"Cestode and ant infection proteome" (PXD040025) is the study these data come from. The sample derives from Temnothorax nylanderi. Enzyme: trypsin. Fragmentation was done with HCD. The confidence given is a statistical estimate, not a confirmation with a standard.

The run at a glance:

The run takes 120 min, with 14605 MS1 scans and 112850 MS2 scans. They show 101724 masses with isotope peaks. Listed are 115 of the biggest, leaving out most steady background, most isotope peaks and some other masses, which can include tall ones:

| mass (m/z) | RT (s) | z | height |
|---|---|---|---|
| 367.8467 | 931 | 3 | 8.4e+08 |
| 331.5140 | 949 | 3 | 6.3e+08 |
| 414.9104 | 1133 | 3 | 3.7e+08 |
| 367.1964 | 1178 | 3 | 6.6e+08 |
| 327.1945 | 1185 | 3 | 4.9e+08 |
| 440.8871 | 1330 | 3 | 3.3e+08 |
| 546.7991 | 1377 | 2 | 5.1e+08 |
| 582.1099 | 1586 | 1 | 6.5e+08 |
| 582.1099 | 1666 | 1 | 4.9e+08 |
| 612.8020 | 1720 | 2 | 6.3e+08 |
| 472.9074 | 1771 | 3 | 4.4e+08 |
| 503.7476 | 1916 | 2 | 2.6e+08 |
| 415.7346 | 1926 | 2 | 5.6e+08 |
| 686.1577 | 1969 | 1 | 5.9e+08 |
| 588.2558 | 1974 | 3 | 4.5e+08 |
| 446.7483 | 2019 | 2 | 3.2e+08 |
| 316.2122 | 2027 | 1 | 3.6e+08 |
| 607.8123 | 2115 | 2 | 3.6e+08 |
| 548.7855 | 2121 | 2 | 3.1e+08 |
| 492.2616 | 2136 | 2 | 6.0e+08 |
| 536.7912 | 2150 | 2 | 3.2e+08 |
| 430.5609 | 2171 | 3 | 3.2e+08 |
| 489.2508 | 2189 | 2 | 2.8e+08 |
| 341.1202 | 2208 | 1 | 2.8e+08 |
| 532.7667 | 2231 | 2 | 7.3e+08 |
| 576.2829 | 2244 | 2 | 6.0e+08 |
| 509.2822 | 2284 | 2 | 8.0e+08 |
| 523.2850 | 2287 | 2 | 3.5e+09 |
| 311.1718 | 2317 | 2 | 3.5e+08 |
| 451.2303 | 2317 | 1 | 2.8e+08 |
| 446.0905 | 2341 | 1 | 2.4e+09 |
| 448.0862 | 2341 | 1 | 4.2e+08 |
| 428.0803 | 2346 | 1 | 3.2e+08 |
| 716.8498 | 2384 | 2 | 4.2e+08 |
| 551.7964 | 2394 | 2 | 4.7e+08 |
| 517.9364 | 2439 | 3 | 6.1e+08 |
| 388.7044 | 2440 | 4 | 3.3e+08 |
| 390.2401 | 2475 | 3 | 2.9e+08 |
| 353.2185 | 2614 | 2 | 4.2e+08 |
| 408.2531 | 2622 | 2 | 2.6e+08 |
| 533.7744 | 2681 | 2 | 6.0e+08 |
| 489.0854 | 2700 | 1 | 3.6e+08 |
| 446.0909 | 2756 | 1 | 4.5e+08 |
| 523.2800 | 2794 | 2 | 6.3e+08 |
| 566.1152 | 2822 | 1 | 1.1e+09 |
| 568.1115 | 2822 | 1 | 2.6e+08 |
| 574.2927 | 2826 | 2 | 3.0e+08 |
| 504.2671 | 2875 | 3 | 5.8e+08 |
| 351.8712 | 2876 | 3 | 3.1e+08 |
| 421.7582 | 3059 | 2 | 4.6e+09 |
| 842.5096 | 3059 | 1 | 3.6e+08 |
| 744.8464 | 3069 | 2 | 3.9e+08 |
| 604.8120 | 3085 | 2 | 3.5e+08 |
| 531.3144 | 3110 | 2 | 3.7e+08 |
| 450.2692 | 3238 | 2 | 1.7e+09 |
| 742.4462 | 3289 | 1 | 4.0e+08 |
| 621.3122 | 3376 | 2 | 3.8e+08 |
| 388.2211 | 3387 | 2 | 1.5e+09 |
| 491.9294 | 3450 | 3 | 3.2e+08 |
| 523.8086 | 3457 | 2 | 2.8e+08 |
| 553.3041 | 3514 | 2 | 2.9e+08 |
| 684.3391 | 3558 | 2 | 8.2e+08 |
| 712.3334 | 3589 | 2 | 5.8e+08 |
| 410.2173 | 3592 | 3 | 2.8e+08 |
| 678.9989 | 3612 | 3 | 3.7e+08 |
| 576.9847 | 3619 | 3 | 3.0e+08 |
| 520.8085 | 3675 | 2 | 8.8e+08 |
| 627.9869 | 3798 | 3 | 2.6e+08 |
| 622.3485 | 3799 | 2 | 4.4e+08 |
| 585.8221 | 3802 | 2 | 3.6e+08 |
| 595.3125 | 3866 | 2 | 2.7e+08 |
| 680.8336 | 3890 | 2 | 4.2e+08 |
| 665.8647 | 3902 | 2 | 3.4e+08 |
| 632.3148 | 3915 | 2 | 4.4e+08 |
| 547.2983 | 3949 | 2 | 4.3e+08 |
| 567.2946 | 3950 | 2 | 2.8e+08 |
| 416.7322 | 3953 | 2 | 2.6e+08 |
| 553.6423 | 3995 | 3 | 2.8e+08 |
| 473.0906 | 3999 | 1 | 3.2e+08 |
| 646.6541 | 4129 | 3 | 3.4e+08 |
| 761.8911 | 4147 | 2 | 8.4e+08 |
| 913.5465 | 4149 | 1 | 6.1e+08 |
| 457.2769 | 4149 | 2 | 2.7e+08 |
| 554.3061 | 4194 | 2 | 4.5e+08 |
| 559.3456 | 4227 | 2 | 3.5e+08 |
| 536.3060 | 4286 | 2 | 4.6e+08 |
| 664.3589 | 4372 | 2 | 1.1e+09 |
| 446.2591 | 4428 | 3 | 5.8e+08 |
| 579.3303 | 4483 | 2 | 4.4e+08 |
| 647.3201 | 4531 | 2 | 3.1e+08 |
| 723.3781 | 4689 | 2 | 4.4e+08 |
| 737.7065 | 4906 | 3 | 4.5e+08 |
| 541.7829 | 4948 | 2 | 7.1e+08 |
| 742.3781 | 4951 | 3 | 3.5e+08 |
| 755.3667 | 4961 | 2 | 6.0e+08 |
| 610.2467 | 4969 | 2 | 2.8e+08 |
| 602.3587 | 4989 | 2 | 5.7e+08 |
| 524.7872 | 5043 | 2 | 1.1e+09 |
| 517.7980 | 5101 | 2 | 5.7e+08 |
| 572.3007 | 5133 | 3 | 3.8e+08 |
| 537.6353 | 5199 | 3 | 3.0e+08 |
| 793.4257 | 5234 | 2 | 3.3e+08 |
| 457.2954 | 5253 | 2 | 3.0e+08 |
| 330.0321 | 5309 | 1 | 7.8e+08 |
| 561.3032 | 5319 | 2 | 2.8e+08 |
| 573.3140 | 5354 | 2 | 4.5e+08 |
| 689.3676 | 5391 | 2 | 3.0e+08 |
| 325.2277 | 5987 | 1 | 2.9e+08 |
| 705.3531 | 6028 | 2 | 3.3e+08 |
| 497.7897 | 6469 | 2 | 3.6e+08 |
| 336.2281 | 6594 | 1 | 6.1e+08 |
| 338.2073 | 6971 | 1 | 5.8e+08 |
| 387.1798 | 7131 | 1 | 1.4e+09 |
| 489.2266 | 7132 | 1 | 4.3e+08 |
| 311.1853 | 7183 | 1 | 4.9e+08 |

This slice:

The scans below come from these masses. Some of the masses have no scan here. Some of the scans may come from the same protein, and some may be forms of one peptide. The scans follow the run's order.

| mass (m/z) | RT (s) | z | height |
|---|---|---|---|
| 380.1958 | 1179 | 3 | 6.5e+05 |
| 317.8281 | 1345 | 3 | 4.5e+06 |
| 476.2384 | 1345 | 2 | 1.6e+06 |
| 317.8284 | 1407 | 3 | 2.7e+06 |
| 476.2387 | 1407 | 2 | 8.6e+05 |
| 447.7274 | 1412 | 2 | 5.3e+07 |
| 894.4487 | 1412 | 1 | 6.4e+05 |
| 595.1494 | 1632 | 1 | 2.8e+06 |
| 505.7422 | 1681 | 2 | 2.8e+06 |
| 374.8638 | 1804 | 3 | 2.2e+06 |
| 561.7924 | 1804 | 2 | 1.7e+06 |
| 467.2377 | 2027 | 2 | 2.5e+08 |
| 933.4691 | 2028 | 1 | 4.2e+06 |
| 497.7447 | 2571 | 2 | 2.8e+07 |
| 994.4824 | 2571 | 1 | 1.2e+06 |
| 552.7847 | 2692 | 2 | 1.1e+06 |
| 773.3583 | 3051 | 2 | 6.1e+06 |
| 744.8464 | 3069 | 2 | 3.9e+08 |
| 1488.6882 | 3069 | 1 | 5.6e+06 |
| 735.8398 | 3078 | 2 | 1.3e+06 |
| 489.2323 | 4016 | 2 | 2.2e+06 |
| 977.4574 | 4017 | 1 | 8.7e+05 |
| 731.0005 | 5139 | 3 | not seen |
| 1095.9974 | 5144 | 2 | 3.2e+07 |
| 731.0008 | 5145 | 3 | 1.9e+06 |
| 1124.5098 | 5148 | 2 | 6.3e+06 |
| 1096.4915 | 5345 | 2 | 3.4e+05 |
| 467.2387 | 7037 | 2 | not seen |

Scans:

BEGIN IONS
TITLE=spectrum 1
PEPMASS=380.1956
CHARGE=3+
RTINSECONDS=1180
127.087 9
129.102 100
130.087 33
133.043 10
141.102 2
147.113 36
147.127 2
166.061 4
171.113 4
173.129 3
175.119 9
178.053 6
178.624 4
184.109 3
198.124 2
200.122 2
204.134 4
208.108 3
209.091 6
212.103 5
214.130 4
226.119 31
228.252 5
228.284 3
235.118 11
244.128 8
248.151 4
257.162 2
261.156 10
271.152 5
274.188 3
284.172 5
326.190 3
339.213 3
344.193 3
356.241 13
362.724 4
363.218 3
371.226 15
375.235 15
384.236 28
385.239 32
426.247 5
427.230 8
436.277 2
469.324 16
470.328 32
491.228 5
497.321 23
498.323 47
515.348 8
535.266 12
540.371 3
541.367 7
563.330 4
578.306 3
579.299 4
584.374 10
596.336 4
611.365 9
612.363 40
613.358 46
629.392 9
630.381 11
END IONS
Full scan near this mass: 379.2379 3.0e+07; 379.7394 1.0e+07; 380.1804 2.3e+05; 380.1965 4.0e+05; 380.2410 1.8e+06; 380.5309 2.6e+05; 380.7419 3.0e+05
Assignment: KQSM(+15.99)LC(+57.02)TVR - fairly confident, 90%
Peak identities: 175.119 [y1], 274.188 [y2], 375.235 [y3], 535.266 [y4], 257.162 [b2], 344.193 [b3], 491.228 [b4], 427.230 [b4-CH4SO], 133.043 [immonium C(cam)]

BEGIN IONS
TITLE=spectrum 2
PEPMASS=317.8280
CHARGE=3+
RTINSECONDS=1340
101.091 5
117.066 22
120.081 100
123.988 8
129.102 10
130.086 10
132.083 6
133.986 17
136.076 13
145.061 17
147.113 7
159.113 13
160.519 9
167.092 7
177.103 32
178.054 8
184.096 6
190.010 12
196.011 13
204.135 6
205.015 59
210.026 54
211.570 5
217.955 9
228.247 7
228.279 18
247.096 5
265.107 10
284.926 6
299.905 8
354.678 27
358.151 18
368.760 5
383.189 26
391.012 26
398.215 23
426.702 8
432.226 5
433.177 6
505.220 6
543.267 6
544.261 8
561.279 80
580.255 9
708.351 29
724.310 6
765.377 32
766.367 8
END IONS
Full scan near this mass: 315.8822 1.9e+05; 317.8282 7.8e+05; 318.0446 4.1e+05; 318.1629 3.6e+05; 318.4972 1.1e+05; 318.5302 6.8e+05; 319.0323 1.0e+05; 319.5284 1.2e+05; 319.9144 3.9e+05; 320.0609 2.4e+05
Assignment: VSGFYH(+57.02)GK - fairly confident, 90%
Peak identities: 147.113 [y1], 204.135 [y2], 398.215 [y3], 561.279 [y4], 708.351 [y5], 354.678 [y5(2+)], 765.377 [y6], 383.189 [y6(2+)], 426.702 [y7(2+)], 129.102 [y1-H2O], 130.086 [y1-NH3], 543.267 [y4-H2O], 159.113 [a2], 117.066 [internal-SG-CO], 145.061 [internal-SG], 358.151 [internal-YH(+57.02)], 505.220 [internal-FYH(+57.02)], 120.081 [immonium F], 136.076 [immonium Y]

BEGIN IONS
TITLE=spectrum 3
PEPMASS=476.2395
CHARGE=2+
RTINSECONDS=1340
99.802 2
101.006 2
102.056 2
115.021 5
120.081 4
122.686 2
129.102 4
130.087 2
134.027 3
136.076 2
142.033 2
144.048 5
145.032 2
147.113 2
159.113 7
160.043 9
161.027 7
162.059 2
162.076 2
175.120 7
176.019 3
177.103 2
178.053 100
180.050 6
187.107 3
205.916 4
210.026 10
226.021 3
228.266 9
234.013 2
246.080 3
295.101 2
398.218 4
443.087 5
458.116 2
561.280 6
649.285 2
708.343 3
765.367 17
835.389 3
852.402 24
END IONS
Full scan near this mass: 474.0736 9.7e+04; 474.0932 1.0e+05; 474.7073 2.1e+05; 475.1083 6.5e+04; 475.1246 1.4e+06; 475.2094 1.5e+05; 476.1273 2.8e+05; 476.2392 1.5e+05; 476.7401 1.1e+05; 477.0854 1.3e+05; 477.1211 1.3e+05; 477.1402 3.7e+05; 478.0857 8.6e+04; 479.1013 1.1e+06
The same neutral mass as scan 2, at another charge and at about the same time. The peaks in common include scan 2's y1, y3, y4, y5 and y6.
Assignment: VSGFYH(+57.02)GK - leaning, 75%
Peak identities: 147.113 [y1], 398.218 [y3], 561.280 [y4], 708.343 [y5], 765.367 [y6], 852.402 [y7], 187.107 [b2], 129.102 [y1-H2O], 130.087 [y1-NH3], 835.389 [y7-NH3], 159.113 [a2], 120.081 [immonium F], 136.076 [immonium Y]

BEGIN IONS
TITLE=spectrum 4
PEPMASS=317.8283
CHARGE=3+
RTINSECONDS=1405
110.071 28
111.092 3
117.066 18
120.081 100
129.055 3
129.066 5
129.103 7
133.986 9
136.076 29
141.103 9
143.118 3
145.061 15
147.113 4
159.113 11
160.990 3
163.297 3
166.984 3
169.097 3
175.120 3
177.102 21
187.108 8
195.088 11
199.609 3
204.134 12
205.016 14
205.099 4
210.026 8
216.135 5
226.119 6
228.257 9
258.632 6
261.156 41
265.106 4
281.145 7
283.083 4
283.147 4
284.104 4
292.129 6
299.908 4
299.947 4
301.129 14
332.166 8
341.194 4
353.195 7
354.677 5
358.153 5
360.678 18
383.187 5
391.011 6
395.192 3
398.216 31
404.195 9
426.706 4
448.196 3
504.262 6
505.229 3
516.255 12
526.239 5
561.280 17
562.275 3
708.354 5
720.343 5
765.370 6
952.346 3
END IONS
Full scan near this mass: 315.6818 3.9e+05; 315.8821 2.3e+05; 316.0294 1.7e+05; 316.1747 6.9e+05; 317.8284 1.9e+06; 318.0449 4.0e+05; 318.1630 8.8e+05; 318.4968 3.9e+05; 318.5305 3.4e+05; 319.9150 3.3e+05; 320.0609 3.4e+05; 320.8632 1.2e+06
Same precursor as scan 2. Recurring here: scan 2's y2, y3, y4, y5, y5(2+), y6, y6(2+) and y7(2+).
Assignment: VSGFYH(+57.02)GK - leaning, 70%
Peak identities: 147.113 [y1], 204.134 [y2], 398.216 [y3], 199.609 [y3(2+)], 561.280 [y4], 281.145 [y4(2+)], 708.354 [y5], 354.677 [y5(2+)], 765.370 [y6], 383.187 [y6(2+)], 426.706 [y7(2+)], 187.108 [b2], 129.103 [y1-H2O], 169.097 [b2-H2O], 226.119 [b3-H2O], 159.113 [a2], 216.135 [a3], 117.066 [internal-SG-CO], 145.061 [internal-SG], 177.102 [internal-GF-CO], 205.099 [internal-GF], 292.129 [internal-SGF], 358.153 [internal-YH(+57.02)], 110.071 [immonium H], 120.081 [immonium F], 136.076 [immonium Y]

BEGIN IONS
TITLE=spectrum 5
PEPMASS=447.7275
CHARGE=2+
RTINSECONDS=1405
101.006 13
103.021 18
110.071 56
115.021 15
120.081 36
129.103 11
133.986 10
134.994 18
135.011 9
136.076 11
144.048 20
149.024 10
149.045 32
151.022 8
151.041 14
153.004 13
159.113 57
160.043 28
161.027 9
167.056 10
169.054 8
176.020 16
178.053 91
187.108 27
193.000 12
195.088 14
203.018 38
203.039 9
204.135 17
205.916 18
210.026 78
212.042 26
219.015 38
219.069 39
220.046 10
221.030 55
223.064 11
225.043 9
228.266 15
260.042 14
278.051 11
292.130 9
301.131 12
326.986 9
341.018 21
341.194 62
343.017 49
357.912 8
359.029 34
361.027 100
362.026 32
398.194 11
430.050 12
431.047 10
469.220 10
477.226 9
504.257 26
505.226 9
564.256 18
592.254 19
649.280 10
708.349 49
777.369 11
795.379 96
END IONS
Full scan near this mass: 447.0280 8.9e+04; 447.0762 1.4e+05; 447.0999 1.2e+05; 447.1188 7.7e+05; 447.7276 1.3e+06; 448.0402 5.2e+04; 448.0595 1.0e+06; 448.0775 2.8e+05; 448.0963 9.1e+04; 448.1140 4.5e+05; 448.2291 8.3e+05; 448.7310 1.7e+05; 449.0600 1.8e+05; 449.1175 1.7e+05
Relative to scan 2, the neutral mass is about 57.02 Da lighter. The peaks in common include scan 2's y2. Shifted by that mass, divided by the ion's charge: scan 2's y3 to 341.194, y4 to 504.257, y6 to 708.349, y7(2+) to 398.194.
Assignment: VSGFYHGK - confident, 99%
Peak identities: 204.135 [y2], 341.194 [y3], 504.257 [y4], 708.349 [y6], 795.379 [y7], 398.194 [y7(2+)], 187.108 [b2], 129.103 [y1-H2O], 777.369 [y7-H2O], 159.113 [a2], 292.130 [internal-SGF], 110.071 [immonium H], 120.081 [immonium F], 136.076 [immonium Y]

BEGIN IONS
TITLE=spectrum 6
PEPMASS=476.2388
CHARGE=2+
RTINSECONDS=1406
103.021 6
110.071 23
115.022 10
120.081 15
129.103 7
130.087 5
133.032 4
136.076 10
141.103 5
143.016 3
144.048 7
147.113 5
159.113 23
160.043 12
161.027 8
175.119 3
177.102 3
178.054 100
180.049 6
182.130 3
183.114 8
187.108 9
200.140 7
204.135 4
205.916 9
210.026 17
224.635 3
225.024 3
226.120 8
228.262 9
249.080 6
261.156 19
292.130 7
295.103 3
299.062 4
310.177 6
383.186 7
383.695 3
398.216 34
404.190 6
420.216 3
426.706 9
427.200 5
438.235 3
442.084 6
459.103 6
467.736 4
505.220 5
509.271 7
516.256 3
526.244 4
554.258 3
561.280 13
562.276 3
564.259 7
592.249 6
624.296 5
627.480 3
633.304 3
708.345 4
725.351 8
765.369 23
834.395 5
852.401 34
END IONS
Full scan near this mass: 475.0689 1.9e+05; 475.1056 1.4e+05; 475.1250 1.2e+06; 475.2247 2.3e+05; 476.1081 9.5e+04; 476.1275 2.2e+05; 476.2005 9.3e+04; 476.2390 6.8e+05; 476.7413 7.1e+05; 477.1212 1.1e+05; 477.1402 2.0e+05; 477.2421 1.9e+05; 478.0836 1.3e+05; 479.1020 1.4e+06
Same neutral mass as scan 2, in a different charge state. Shared peaks include scan 2's y1, y2, y3, y4, y5, y6, y6(2+) and y7(2+).
Assignment: VSGFYH(+57.02)GK - leaning, 70%
Peak identities: 147.113 [y1], 204.135 [y2], 398.216 [y3], 561.280 [y4], 708.345 [y5], 765.369 [y6], 383.186 [y6(2+)], 852.401 [y7], 426.706 [y7(2+)], 187.108 [b2], 554.258 [b5], 129.103 [y1-H2O], 130.087 [y1-NH3], 834.395 [y7-H2O], 226.120 [b3-H2O], 159.113 [a2], 292.130 [internal-SGF], 505.220 [internal-FYH(+57.02)], 110.071 [immonium H], 120.081 [immonium F], 136.076 [immonium Y]

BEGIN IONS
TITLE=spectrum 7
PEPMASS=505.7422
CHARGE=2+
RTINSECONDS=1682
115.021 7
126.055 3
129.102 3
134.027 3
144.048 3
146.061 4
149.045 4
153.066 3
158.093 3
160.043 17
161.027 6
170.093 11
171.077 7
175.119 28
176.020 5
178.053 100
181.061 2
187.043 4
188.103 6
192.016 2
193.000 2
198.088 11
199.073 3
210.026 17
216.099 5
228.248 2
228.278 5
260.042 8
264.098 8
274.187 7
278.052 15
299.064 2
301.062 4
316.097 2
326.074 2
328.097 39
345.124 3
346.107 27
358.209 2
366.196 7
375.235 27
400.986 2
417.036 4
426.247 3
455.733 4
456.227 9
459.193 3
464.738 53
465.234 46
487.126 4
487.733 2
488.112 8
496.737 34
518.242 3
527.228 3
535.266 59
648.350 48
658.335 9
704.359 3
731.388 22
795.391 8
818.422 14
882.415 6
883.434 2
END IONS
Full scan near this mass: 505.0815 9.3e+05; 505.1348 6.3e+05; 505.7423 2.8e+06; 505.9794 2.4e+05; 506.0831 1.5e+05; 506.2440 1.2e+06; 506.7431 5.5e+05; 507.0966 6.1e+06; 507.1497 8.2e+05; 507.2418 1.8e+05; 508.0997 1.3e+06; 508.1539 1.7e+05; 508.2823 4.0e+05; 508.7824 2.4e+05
Against scan 1, this peptide measures about 128.10 Da lighter. Shared peaks include that scan's y1, y2, y3 and y4. Shifted by that mass: that scan's b3 to 216.099 (b2 here).
Assignment: QSM(+15.99)LC(+57.02)TVR - confident, 99%
Peak identities: 175.119 [y1], 274.187 [y2], 375.235 [y3], 535.266 [y4], 648.350 [y5], 795.391 [y6], 882.415 [y7], 216.099 [b2], 158.093 [y1-NH3], 358.209 [y3-NH3], 518.242 [y4-NH3], 731.388 [y6-CH4SO], 818.422 [y7-CH4SO], 198.088 [b2-H2O], 199.073 [b2-NH3], 345.124 [b3-H2O], 346.107 [b3-NH3], 459.193 [b4-NH3], 188.103 [a2], 496.737 [prec-H2O(2+)]

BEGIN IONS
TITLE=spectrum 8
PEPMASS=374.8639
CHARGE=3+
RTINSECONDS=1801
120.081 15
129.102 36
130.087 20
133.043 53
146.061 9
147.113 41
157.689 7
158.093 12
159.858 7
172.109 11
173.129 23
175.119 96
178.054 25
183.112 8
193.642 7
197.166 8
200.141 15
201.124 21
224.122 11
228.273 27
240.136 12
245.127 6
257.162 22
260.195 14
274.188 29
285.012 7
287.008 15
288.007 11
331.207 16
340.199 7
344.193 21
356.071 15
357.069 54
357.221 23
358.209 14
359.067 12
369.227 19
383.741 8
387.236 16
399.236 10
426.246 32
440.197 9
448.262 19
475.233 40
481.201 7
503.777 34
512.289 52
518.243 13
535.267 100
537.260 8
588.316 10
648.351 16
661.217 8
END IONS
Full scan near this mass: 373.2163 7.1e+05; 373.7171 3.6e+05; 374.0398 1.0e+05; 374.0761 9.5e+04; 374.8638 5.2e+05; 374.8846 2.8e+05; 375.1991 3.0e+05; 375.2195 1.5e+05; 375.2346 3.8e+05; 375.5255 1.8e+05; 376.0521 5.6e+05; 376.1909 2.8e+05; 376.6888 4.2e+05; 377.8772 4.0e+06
Against scan 1, the neutral mass is about 16.00 Da lighter. Shared peaks include that scan's b2, b3, y1, y2 and y4. Shifted by that mass: scan 1's b4 to 475.233.
Assignment: KQSMLC(+57.02)TVR - confident, 99%
Peak identities: 175.119 [y1], 274.188 [y2], 535.267 [y4], 648.351 [y5], 257.162 [b2], 344.193 [b3], 475.233 [b4], 588.316 [b5], 158.093 [y1-NH3], 357.221 [y3-H2O], 358.209 [y3-NH3], 518.243 [y4-NH3], 240.136 [b2-NH3], 120.081 [b2-H2O(2+)], 133.043 [immonium C(cam)]

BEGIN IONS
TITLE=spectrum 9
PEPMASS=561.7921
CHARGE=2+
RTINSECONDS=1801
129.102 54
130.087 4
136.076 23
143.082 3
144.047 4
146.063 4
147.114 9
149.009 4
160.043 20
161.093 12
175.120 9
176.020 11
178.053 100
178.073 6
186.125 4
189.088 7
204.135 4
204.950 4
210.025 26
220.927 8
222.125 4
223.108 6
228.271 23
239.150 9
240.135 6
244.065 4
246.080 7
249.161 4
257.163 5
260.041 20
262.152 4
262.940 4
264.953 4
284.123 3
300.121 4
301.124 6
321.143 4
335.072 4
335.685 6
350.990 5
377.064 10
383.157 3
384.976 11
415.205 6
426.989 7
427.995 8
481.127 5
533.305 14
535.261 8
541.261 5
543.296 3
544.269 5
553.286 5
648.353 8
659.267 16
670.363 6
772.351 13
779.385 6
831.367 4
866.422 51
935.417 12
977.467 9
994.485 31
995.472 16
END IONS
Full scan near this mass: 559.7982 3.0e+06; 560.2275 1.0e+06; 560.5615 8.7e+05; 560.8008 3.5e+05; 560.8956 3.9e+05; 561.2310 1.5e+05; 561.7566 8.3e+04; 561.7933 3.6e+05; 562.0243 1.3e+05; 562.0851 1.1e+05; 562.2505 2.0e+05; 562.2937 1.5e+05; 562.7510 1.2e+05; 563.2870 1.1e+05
The same neutral mass as scan 8, in a different charge state and at about the same time. The peaks in common include scan 8's b2, y1, y4 and y5.
Assignment: KQSMLC(+57.02)TVR - confident, 99%
Peak identities: 175.120 [y1], 535.261 [y4], 648.353 [y5], 779.385 [y6], 866.422 [y7], 994.485 [y8], 257.163 [b2], 977.467 [y8-NH3], 239.150 [b2-H2O], 240.135 [b2-NH3], 553.286 [prec-NH3(2+)]

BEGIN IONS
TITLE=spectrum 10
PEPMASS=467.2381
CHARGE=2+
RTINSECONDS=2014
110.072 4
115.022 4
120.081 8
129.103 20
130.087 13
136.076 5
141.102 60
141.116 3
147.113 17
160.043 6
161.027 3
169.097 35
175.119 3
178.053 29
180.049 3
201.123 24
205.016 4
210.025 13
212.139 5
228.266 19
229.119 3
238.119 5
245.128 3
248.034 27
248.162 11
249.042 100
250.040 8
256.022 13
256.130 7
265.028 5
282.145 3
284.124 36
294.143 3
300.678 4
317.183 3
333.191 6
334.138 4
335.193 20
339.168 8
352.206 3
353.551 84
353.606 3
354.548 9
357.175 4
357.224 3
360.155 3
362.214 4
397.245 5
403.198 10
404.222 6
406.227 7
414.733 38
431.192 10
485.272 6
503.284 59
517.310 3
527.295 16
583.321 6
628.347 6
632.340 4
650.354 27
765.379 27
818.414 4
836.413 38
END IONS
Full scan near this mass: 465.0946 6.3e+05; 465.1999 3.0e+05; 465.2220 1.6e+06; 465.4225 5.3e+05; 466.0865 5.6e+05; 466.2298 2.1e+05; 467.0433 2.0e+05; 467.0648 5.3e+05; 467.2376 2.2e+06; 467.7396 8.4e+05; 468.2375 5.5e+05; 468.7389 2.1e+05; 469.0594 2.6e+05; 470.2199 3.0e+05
Assignment: PADFPASTK - confident, 99%
Peak identities: 147.113 [y1], 248.162 [y2], 335.193 [y3], 406.227 [y4], 503.284 [y5], 650.354 [y6], 765.379 [y7], 836.413 [y8], 169.097 [b2], 284.124 [b3], 431.192 [b4], 129.103 [y1-H2O], 130.087 [y1-NH3], 317.183 [y3-H2O], 485.272 [y5-H2O], 632.340 [y6-H2O], 141.102 [a2], 256.130 [a3], 403.198 [a4], 245.128 [internal-FP], 334.138 [internal-ADF], 357.175 [internal-PAST], 360.155 [internal-DFP], 120.081 [immonium F]

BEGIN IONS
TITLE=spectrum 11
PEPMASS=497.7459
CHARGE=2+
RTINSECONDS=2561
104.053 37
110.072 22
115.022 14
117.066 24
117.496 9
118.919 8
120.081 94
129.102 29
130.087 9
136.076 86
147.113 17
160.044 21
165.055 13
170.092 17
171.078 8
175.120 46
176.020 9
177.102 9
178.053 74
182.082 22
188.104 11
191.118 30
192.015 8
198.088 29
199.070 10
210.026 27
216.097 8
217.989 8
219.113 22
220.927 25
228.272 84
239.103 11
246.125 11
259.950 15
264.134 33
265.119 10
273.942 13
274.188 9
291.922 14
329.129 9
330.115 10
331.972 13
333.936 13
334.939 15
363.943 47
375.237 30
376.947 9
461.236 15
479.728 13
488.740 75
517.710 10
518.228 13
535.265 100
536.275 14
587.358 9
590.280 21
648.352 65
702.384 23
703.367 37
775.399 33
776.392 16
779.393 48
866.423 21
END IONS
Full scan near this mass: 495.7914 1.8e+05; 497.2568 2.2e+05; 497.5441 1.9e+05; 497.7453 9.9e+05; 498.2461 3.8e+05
Compared with scan 7, the neutral mass is about 15.99 Da lighter. The peaks in common include that scan's b2, y1, y2, y3, y4 and y5. Moved by the same mass: scan 7's y6 to 779.393, y7 to 866.423.
Assignment: QSMLC(+57.02)TVR - confident, 99%
Peak identities: 175.120 [y1], 274.188 [y2], 375.237 [y3], 535.265 [y4], 648.352 [y5], 779.393 [y6], 866.423 [y7], 216.097 [b2], 198.088 [b2-H2O], 199.070 [b2-NH3], 329.129 [b3-H2O], 330.115 [b3-NH3], 188.104 [a2], 488.740 [prec-H2O(2+)], 104.053 [immonium M]

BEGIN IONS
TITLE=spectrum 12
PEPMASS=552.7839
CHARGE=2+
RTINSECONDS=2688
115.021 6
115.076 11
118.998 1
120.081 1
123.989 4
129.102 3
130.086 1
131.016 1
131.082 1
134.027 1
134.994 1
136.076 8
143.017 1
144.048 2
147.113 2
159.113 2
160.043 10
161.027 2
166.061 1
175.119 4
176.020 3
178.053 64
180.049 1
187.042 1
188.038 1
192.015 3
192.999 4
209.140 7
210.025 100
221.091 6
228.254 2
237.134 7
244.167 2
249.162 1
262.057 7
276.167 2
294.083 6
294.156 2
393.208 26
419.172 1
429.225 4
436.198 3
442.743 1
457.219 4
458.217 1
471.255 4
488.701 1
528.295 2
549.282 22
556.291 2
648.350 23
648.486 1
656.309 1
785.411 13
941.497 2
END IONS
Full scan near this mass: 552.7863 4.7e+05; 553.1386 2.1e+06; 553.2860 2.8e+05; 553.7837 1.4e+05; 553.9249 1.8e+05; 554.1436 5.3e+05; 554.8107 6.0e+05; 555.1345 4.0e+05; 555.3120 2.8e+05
Assignment: YGVHVLC(+57.02)TR - confident, 99%
Peak identities: 175.119 [y1], 276.167 [y2], 436.198 [y3], 549.282 [y4], 648.350 [y5], 785.411 [y6], 393.208 [y6(2+)], 442.743 [y7(2+)], 941.497 [y8], 471.255 [y8(2+)], 221.091 [b2], 457.219 [b4], 556.291 [b5], 419.172 [y3-NH3], 429.225 [a4], 528.295 [a5], 294.156 [internal-GVH], 136.076 [immonium Y]

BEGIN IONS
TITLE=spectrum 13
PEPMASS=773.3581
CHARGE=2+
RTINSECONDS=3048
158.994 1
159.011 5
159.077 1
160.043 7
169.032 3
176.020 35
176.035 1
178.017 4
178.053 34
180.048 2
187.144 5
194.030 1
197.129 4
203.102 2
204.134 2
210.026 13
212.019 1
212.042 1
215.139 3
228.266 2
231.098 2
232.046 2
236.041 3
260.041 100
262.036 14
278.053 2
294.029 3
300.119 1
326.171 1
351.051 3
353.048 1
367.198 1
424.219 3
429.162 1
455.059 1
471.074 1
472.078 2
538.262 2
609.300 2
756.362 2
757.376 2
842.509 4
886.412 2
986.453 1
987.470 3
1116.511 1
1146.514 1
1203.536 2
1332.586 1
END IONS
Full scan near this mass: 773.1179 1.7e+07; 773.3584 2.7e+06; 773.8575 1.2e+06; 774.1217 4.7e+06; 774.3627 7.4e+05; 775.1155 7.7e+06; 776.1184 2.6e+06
Assignment: unassigned

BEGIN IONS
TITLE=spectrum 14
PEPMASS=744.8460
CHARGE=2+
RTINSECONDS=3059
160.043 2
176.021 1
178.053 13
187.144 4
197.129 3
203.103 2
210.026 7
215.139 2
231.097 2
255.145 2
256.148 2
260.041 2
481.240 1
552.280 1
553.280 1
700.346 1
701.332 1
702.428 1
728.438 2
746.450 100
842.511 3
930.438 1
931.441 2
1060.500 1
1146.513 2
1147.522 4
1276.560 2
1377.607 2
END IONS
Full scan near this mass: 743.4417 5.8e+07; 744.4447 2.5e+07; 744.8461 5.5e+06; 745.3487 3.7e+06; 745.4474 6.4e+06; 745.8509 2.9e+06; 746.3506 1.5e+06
Assignment: ITESETEFANGYK - fairly confident, 90%
Peak identities: 481.240 [y4], 552.280 [y5], 215.139 [b2], 197.129 [b2-H2O], 187.144 [a2]

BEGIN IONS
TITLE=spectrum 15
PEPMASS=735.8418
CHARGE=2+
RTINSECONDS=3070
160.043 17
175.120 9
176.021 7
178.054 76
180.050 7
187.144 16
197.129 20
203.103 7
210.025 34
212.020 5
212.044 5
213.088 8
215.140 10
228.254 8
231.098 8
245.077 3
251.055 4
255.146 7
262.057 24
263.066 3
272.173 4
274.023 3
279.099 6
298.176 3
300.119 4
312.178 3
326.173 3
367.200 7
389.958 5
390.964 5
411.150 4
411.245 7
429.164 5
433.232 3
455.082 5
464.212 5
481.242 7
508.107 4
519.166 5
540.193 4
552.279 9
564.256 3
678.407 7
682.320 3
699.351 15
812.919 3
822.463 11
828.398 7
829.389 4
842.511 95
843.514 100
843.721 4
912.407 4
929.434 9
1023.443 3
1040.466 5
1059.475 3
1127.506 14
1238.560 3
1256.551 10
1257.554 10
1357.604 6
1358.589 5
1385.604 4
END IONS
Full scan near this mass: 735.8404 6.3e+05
Relative to scan 14, this peptide measures about 18.01 Da lighter. Shared peaks include scan 14's b2, y4 and y5.
Assignment: ITESE(-18.01)TEFANGYK - leaning, 65% / ITES(-18.01)ETEFANGYK - doubtful, 20%
Peak identities under the best match: 367.200 [y3], 481.242 [y4], 552.279 [y5], 699.351 [y6], 828.398 [y7], 929.434 [y8], 1040.466 [y9], 1127.506 [y10], 564.256 [y10(2+)], 1256.551 [y11], 1357.604 [y12], 215.140 [b2], 464.212 [y4-NH3], 682.320 [y6-NH3], 912.407 [y8-NH3], 1023.443 [y9-NH3], 197.129 [b2-H2O], 326.173 [b3-H2O], 187.144 [a2], 300.119 [internal-SE(-18.01)T], 429.164 [internal-TESE(-18.01)], 1257.554 [y11 isotope]

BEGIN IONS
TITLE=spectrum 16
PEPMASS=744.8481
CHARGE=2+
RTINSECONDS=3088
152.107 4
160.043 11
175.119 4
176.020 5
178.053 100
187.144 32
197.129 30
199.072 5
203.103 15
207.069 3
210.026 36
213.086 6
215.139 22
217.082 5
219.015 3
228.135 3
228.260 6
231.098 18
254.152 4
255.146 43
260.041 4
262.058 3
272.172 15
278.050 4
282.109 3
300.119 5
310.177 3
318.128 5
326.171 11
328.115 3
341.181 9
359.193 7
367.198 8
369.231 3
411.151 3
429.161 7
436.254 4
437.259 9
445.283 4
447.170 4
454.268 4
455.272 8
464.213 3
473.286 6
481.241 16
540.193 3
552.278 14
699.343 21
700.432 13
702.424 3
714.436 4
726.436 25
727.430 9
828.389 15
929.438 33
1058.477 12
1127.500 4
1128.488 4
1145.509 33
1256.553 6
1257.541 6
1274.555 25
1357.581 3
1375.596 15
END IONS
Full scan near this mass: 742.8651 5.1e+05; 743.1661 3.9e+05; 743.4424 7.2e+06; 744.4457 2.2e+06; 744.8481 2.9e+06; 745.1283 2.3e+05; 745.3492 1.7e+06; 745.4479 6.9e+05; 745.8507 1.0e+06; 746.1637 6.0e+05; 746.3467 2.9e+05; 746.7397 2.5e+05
Same precursor as scan 14 and at about the same time. Recurring here: scan 14's b2, y4 and y5.
Assignment: ITESETEFANGYK - confident, 99%
Peak identities: 310.177 [y2], 367.198 [y3], 481.241 [y4], 552.278 [y5], 699.343 [y6], 828.389 [y7], 929.438 [y8], 1058.477 [y9], 1145.509 [y10], 1274.555 [y11], 1375.596 [y12], 215.139 [b2], 464.213 [y4-NH3], 1127.500 [y10-H2O], 1128.488 [y10-NH3], 1256.553 [y11-H2O], 1357.581 [y12-H2O], 197.129 [b2-H2O], 326.171 [b3-H2O], 187.144 [a2], 199.072 [internal-ES-H2O], 203.103 [internal-TE-CO], 213.086 [internal-TE-H2O], 217.082 [internal-ES], 231.098 [internal-TE], 300.119 [internal-TES-H2O], 318.128 [internal-TES], 447.170 [internal-TESE]

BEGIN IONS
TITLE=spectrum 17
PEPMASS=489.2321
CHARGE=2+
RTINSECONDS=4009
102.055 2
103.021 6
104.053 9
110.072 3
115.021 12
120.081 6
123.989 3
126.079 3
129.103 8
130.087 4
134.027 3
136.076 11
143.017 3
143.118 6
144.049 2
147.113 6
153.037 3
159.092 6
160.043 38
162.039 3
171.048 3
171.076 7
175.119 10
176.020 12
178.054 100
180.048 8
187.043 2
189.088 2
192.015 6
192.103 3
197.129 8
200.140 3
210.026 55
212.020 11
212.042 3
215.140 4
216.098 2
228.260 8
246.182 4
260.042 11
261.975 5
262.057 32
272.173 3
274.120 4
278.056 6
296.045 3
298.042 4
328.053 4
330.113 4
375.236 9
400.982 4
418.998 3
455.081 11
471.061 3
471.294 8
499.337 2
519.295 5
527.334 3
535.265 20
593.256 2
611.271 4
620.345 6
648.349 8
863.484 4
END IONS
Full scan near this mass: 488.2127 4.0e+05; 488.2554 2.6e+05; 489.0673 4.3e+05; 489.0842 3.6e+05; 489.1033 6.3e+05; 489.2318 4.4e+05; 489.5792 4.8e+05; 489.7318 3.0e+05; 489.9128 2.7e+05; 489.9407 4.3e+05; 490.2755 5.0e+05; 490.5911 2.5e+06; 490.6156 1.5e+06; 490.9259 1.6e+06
Against scan 11, this peptide measures about 17.03 Da lighter. Recurring here: scan 11's y1, y3, y4 and y5.
Assignment: (-17.03)-QSMLC(+57.02)TVR - fairly confident, 90%
Peak identities: 175.119 [y1], 375.236 [y3], 535.265 [y4], 648.349 [y5], 330.113 [b3], 171.076 [a2], 104.053 [immonium M]

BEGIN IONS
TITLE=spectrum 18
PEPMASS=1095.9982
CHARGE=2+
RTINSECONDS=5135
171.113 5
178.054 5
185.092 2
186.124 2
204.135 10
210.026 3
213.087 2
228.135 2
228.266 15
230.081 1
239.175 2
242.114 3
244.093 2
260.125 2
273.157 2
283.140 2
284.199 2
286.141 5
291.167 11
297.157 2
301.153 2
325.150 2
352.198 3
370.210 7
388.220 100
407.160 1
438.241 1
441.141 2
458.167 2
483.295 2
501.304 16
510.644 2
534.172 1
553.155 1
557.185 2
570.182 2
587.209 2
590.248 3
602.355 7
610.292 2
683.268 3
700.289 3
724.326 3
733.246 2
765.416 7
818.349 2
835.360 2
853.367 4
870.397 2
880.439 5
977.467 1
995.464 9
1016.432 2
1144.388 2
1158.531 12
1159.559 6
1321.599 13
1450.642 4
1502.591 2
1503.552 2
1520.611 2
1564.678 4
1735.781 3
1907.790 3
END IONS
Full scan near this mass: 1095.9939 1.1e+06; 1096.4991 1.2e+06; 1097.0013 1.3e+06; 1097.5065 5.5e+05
Assignment: GLLGDGNNEYYDDYTLPSGK - confident, 99%
Peak identities: 204.135 [y2], 291.167 [y3], 388.220 [y4], 501.304 [y5], 602.355 [y6], 765.416 [y7], 880.439 [y8], 995.464 [y9], 1158.531 [y10], 1321.599 [y11], 1450.642 [y12], 1564.678 [y13], 1907.790 [y17], 171.113 [b2], 284.199 [b3], 870.397 [b9], 186.124 [y2-H2O], 273.157 [y3-H2O], 370.210 [y4-H2O], 483.295 [y5-H2O], 977.467 [y9-H2O], 438.241 [b5-H2O], 724.326 [b8-NH3], 853.367 [b9-NH3], 1016.432 [b10-NH3], 185.092 [internal-PS], 242.114 [internal-PSG], 244.093 [internal-NE], 286.141 [internal-LGD], 407.160 [internal-NEY], 557.185 [internal-YYDD]

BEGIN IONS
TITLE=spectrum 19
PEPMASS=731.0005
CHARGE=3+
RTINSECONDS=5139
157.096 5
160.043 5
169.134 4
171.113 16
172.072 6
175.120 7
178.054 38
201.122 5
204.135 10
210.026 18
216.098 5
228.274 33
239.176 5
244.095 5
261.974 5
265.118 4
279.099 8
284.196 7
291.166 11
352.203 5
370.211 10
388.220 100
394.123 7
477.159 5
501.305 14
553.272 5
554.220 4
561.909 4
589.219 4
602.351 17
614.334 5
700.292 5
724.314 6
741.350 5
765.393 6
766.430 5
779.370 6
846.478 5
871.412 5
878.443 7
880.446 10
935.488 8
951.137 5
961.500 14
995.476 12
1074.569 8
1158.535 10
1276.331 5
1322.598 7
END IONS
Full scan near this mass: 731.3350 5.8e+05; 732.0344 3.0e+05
Same neutral mass as scan 18, in a different charge state and at about the same time. Recurring here: that scan's y2, y3, y4, y5, y6, y8, y9 and y10.
Assignment: GLLGDGNNEYYDDYTLPSGK - confident, 99%
Peak identities: 204.135 [y2], 291.166 [y3], 388.220 [y4], 501.305 [y5], 602.351 [y6], 880.446 [y8], 995.476 [y9], 1158.535 [y10], 171.113 [b2], 284.196 [b3], 741.350 [b8], 370.211 [y4-H2O], 172.072 [internal-GN], 216.098 [internal-NE-CO], 244.095 [internal-NE], 265.118 [internal-YT], 279.099 [internal-YD], 394.123 [internal-YDD]

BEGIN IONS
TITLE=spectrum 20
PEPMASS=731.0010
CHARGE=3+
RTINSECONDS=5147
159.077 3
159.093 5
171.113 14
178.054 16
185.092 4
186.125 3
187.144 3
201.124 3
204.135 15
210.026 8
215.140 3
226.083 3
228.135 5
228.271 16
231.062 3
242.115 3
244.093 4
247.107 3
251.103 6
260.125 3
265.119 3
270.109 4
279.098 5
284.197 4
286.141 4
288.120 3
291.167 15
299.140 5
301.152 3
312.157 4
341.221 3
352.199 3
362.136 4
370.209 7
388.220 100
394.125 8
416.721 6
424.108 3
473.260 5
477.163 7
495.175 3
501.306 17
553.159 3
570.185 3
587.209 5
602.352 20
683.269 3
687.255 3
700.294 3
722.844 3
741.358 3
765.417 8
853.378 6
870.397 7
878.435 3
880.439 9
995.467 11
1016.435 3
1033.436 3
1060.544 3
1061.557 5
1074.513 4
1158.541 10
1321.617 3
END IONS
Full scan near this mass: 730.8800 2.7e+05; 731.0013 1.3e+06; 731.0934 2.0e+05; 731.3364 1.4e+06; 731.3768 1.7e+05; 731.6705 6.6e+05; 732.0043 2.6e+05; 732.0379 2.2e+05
The same neutral mass as scan 18, at another charge and at about the same time. Recurring here: that scan's y3, y4, y5, y6, y7, y8, y9 and y10.
Assignment: GLLGDGNNEYYDDYTLPSGK - confident, 99%
Peak identities: 204.135 [y2], 291.167 [y3], 388.220 [y4], 501.306 [y5], 602.352 [y6], 765.417 [y7], 880.439 [y8], 995.467 [y9], 1158.541 [y10], 171.113 [b2], 284.197 [b3], 341.221 [b4], 741.358 [b8], 870.397 [b9], 186.125 [y2-H2O], 370.209 [y4-H2O], 853.378 [b9-NH3], 1016.435 [b10-NH3], 185.092 [internal-PS], 187.144 [internal-TL-CO], 215.140 [internal-TL], 226.083 [internal-NE-H2O], 231.062 [internal-DD], 242.115 [internal-PSG], 244.093 [internal-NE], 247.107 [internal-YT-H2O], 251.103 [internal-YD-CO], 265.119 [internal-YT], 279.098 [internal-YD], 286.141 [internal-LGD], 394.125 [internal-YDD], 495.175 [internal-DDYT]

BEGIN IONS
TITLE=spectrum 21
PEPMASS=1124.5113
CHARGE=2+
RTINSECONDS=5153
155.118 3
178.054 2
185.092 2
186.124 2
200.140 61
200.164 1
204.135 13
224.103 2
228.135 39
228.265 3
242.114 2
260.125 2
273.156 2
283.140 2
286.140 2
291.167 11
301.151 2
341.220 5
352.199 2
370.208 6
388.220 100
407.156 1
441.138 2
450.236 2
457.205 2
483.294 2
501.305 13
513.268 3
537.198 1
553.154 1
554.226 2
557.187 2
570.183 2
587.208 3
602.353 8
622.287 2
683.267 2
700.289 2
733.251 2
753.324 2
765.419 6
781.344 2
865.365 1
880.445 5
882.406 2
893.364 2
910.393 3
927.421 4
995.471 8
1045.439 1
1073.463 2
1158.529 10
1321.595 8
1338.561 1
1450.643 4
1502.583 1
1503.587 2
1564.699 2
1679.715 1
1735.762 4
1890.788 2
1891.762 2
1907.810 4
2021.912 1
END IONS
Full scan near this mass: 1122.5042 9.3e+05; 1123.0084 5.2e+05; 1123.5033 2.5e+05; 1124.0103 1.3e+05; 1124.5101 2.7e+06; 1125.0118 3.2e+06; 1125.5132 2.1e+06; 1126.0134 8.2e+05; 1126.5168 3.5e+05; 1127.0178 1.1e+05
Relative to scan 18, the neutral mass is about 57.03 Da heavier. Recurring here: scan 18's y7, y8, y9, y10, y11, y12, y13 and y17. Shifted by that mass: scan 18's b2 to 228.135, b3 to 341.220, b9 to 927.421.
Assignment: (+57.02)-GLLGDGNNEYYDDYTLPSGK - leaning, 65%
Peak identities: 204.135 [y2], 291.167 [y3], 388.220 [y4], 501.305 [y5], 602.353 [y6], 765.419 [y7], 880.445 [y8], 995.471 [y9], 1158.529 [y10], 1321.595 [y11], 1450.643 [y12], 1564.699 [y13], 1735.762 [y15], 1907.810 [y17], 228.135 [b2], 341.220 [b3], 513.268 [b5], 927.421 [b9], 186.124 [y2-H2O], 273.156 [y3-H2O], 370.208 [y4-H2O], 483.294 [y5-H2O], 1890.788 [y17-NH3], 781.344 [b8-NH3], 910.393 [b9-NH3], 1073.463 [b10-NH3], 200.140 [a2], 185.092 [internal-PS], 224.103 [internal-PSG-H2O], 242.114 [internal-PSG], 286.140 [internal-LGD], 407.156 [internal-NEY], 557.187 [internal-YYDD]

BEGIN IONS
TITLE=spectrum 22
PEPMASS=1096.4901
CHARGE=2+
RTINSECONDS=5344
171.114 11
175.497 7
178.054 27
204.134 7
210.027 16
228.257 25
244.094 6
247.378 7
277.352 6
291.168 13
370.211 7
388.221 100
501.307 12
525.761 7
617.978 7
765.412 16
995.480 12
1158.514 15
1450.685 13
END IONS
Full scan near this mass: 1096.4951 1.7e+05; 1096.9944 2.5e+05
Assignment: GLLGDGNN(+0.98)EYYDDYTLPSGK - tentative, 45% / GLLGDGN(+0.98)NEYYDDYTLPSGK - tentative, 40%
Peak identities under the best match: 204.134 [y2], 291.168 [y3], 388.221 [y4], 501.307 [y5], 765.412 [y7], 995.480 [y9], 1158.514 [y10], 171.114 [b2], 370.211 [y4-H2O]

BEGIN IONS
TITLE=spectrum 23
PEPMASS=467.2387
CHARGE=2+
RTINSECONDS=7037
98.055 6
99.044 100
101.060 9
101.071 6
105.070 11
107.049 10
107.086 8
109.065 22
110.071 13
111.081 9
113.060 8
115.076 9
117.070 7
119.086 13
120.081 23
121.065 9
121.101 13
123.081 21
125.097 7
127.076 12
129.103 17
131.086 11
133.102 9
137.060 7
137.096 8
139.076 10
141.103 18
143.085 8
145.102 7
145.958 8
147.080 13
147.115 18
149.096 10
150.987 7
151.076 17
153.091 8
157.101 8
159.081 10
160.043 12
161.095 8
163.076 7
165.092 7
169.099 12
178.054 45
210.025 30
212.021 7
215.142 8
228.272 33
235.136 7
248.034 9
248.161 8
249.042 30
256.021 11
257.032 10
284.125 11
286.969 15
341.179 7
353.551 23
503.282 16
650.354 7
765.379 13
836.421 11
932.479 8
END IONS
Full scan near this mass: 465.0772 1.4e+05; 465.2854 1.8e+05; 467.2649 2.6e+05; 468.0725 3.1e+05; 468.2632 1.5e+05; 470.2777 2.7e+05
Same precursor as scan 10, but 84 min later. Recurring here: that scan's b2, b3, y1, y2, y5, y6, y7 and y8.
Assignment: PADFPASTK - fairly confident, 90%
Peak identities: 147.115 [y1], 248.161 [y2], 503.282 [y5], 650.354 [y6], 765.379 [y7], 836.421 [y8], 169.099 [b2], 284.125 [b3], 129.103 [y1-H2O], 141.103 [a2], 120.081 [immonium F]

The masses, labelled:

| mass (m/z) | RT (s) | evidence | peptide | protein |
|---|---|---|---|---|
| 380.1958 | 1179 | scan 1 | KQSM(+15.99)LC(+57.02)TVR | Apolipophorins (A0A4S2KSG0) |
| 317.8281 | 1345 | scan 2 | VSGFYH(+57.02)GK | Apolipophorins (A0A4S2KSG0) |
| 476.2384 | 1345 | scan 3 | VSGFYH(+57.02)GK (uncertain) | Apolipophorins (A0A4S2KSG0), if the peptide is right |
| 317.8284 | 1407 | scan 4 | VSGFYH(+57.02)GK (uncertain) | Apolipophorins (A0A4S2KSG0), if the peptide is right |
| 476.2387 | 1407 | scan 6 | VSGFYH(+57.02)GK (uncertain) | Apolipophorins (A0A4S2KSG0), if the peptide is right |
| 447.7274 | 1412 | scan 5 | VSGFYHGK | Apolipophorins (A0A4S2KSG0) |
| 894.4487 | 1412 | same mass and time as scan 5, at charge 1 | VSGFYHGK | Apolipophorins (A0A4S2KSG0) |
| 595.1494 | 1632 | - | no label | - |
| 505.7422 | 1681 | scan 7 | QSM(+15.99)LC(+57.02)TVR | Apolipophorins (A0A4S2KSG0) |
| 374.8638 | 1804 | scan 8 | KQSMLC(+57.02)TVR | Apolipophorins (A0A4S2KSG0) |
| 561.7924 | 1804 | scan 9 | KQSMLC(+57.02)TVR | Apolipophorins (A0A4S2KSG0) |
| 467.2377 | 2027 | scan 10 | PADFPASTK | Apolipophorins (A0A4S2KSG0) |
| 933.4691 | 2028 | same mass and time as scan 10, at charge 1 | PADFPASTK | Apolipophorins (A0A4S2KSG0) |
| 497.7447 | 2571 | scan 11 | QSMLC(+57.02)TVR | Apolipophorins (A0A4S2KSG0) |
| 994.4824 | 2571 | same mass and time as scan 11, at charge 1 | QSMLC(+57.02)TVR | Apolipophorins (A0A4S2KSG0) |
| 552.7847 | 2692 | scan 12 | YGVHVLC(+57.02)TR | Apolipophorins (A0A4S2KSG0) |
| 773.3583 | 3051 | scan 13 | no label | - |
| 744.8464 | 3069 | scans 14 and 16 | ITESETEFANGYK | Apolipophorins (A0A4S2KSG0) |
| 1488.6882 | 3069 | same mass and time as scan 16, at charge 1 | ITESETEFANGYK | Apolipophorins (A0A4S2KSG0) |
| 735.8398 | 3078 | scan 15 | ITESE(-18.01)TEFANGYK (site uncertain) | Apolipophorins (A0A4S2KSG0) |
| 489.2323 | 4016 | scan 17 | (-17.03)-QSMLC(+57.02)TVR | Apolipophorins (A0A4S2KSG0) |
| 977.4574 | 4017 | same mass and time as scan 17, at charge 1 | (-17.03)-QSMLC(+57.02)TVR | Apolipophorins (A0A4S2KSG0) |
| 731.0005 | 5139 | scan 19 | GLLGDGNNEYYDDYTLPSGK | Apolipophorins (A0A4S2KSG0) |
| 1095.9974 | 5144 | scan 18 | GLLGDGNNEYYDDYTLPSGK | Apolipophorins (A0A4S2KSG0) |
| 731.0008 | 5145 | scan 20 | GLLGDGNNEYYDDYTLPSGK | Apolipophorins (A0A4S2KSG0) |
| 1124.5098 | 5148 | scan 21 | (+57.02)-GLLGDGNNEYYDDYTLPSGK (uncertain) | Apolipophorins (A0A4S2KSG0), if the peptide is right |
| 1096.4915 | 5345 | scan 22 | GLLGDGNN(+0.98)EYYDDYTLPSGK (uncertain) | Apolipophorins (A0A4S2KSG0) |
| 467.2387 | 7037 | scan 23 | PADFPASTK | Apolipophorins (A0A4S2KSG0) |

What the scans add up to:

- Scans 1, 2, 5, 7, 8, 9, 10, 11, 12, 14, 15, 16, 17, 18, 19, 20, 22 and 23: 7 peptides of Apolipophorins (DBV15_00558, A0A4S2KSG0, Temnothorax longispinosus). These scans cover residues 2936-2944, 2961-2986 and 2989-3021 of its 3437 residues. Scans 3, 4, 6 and 21 may belong here too.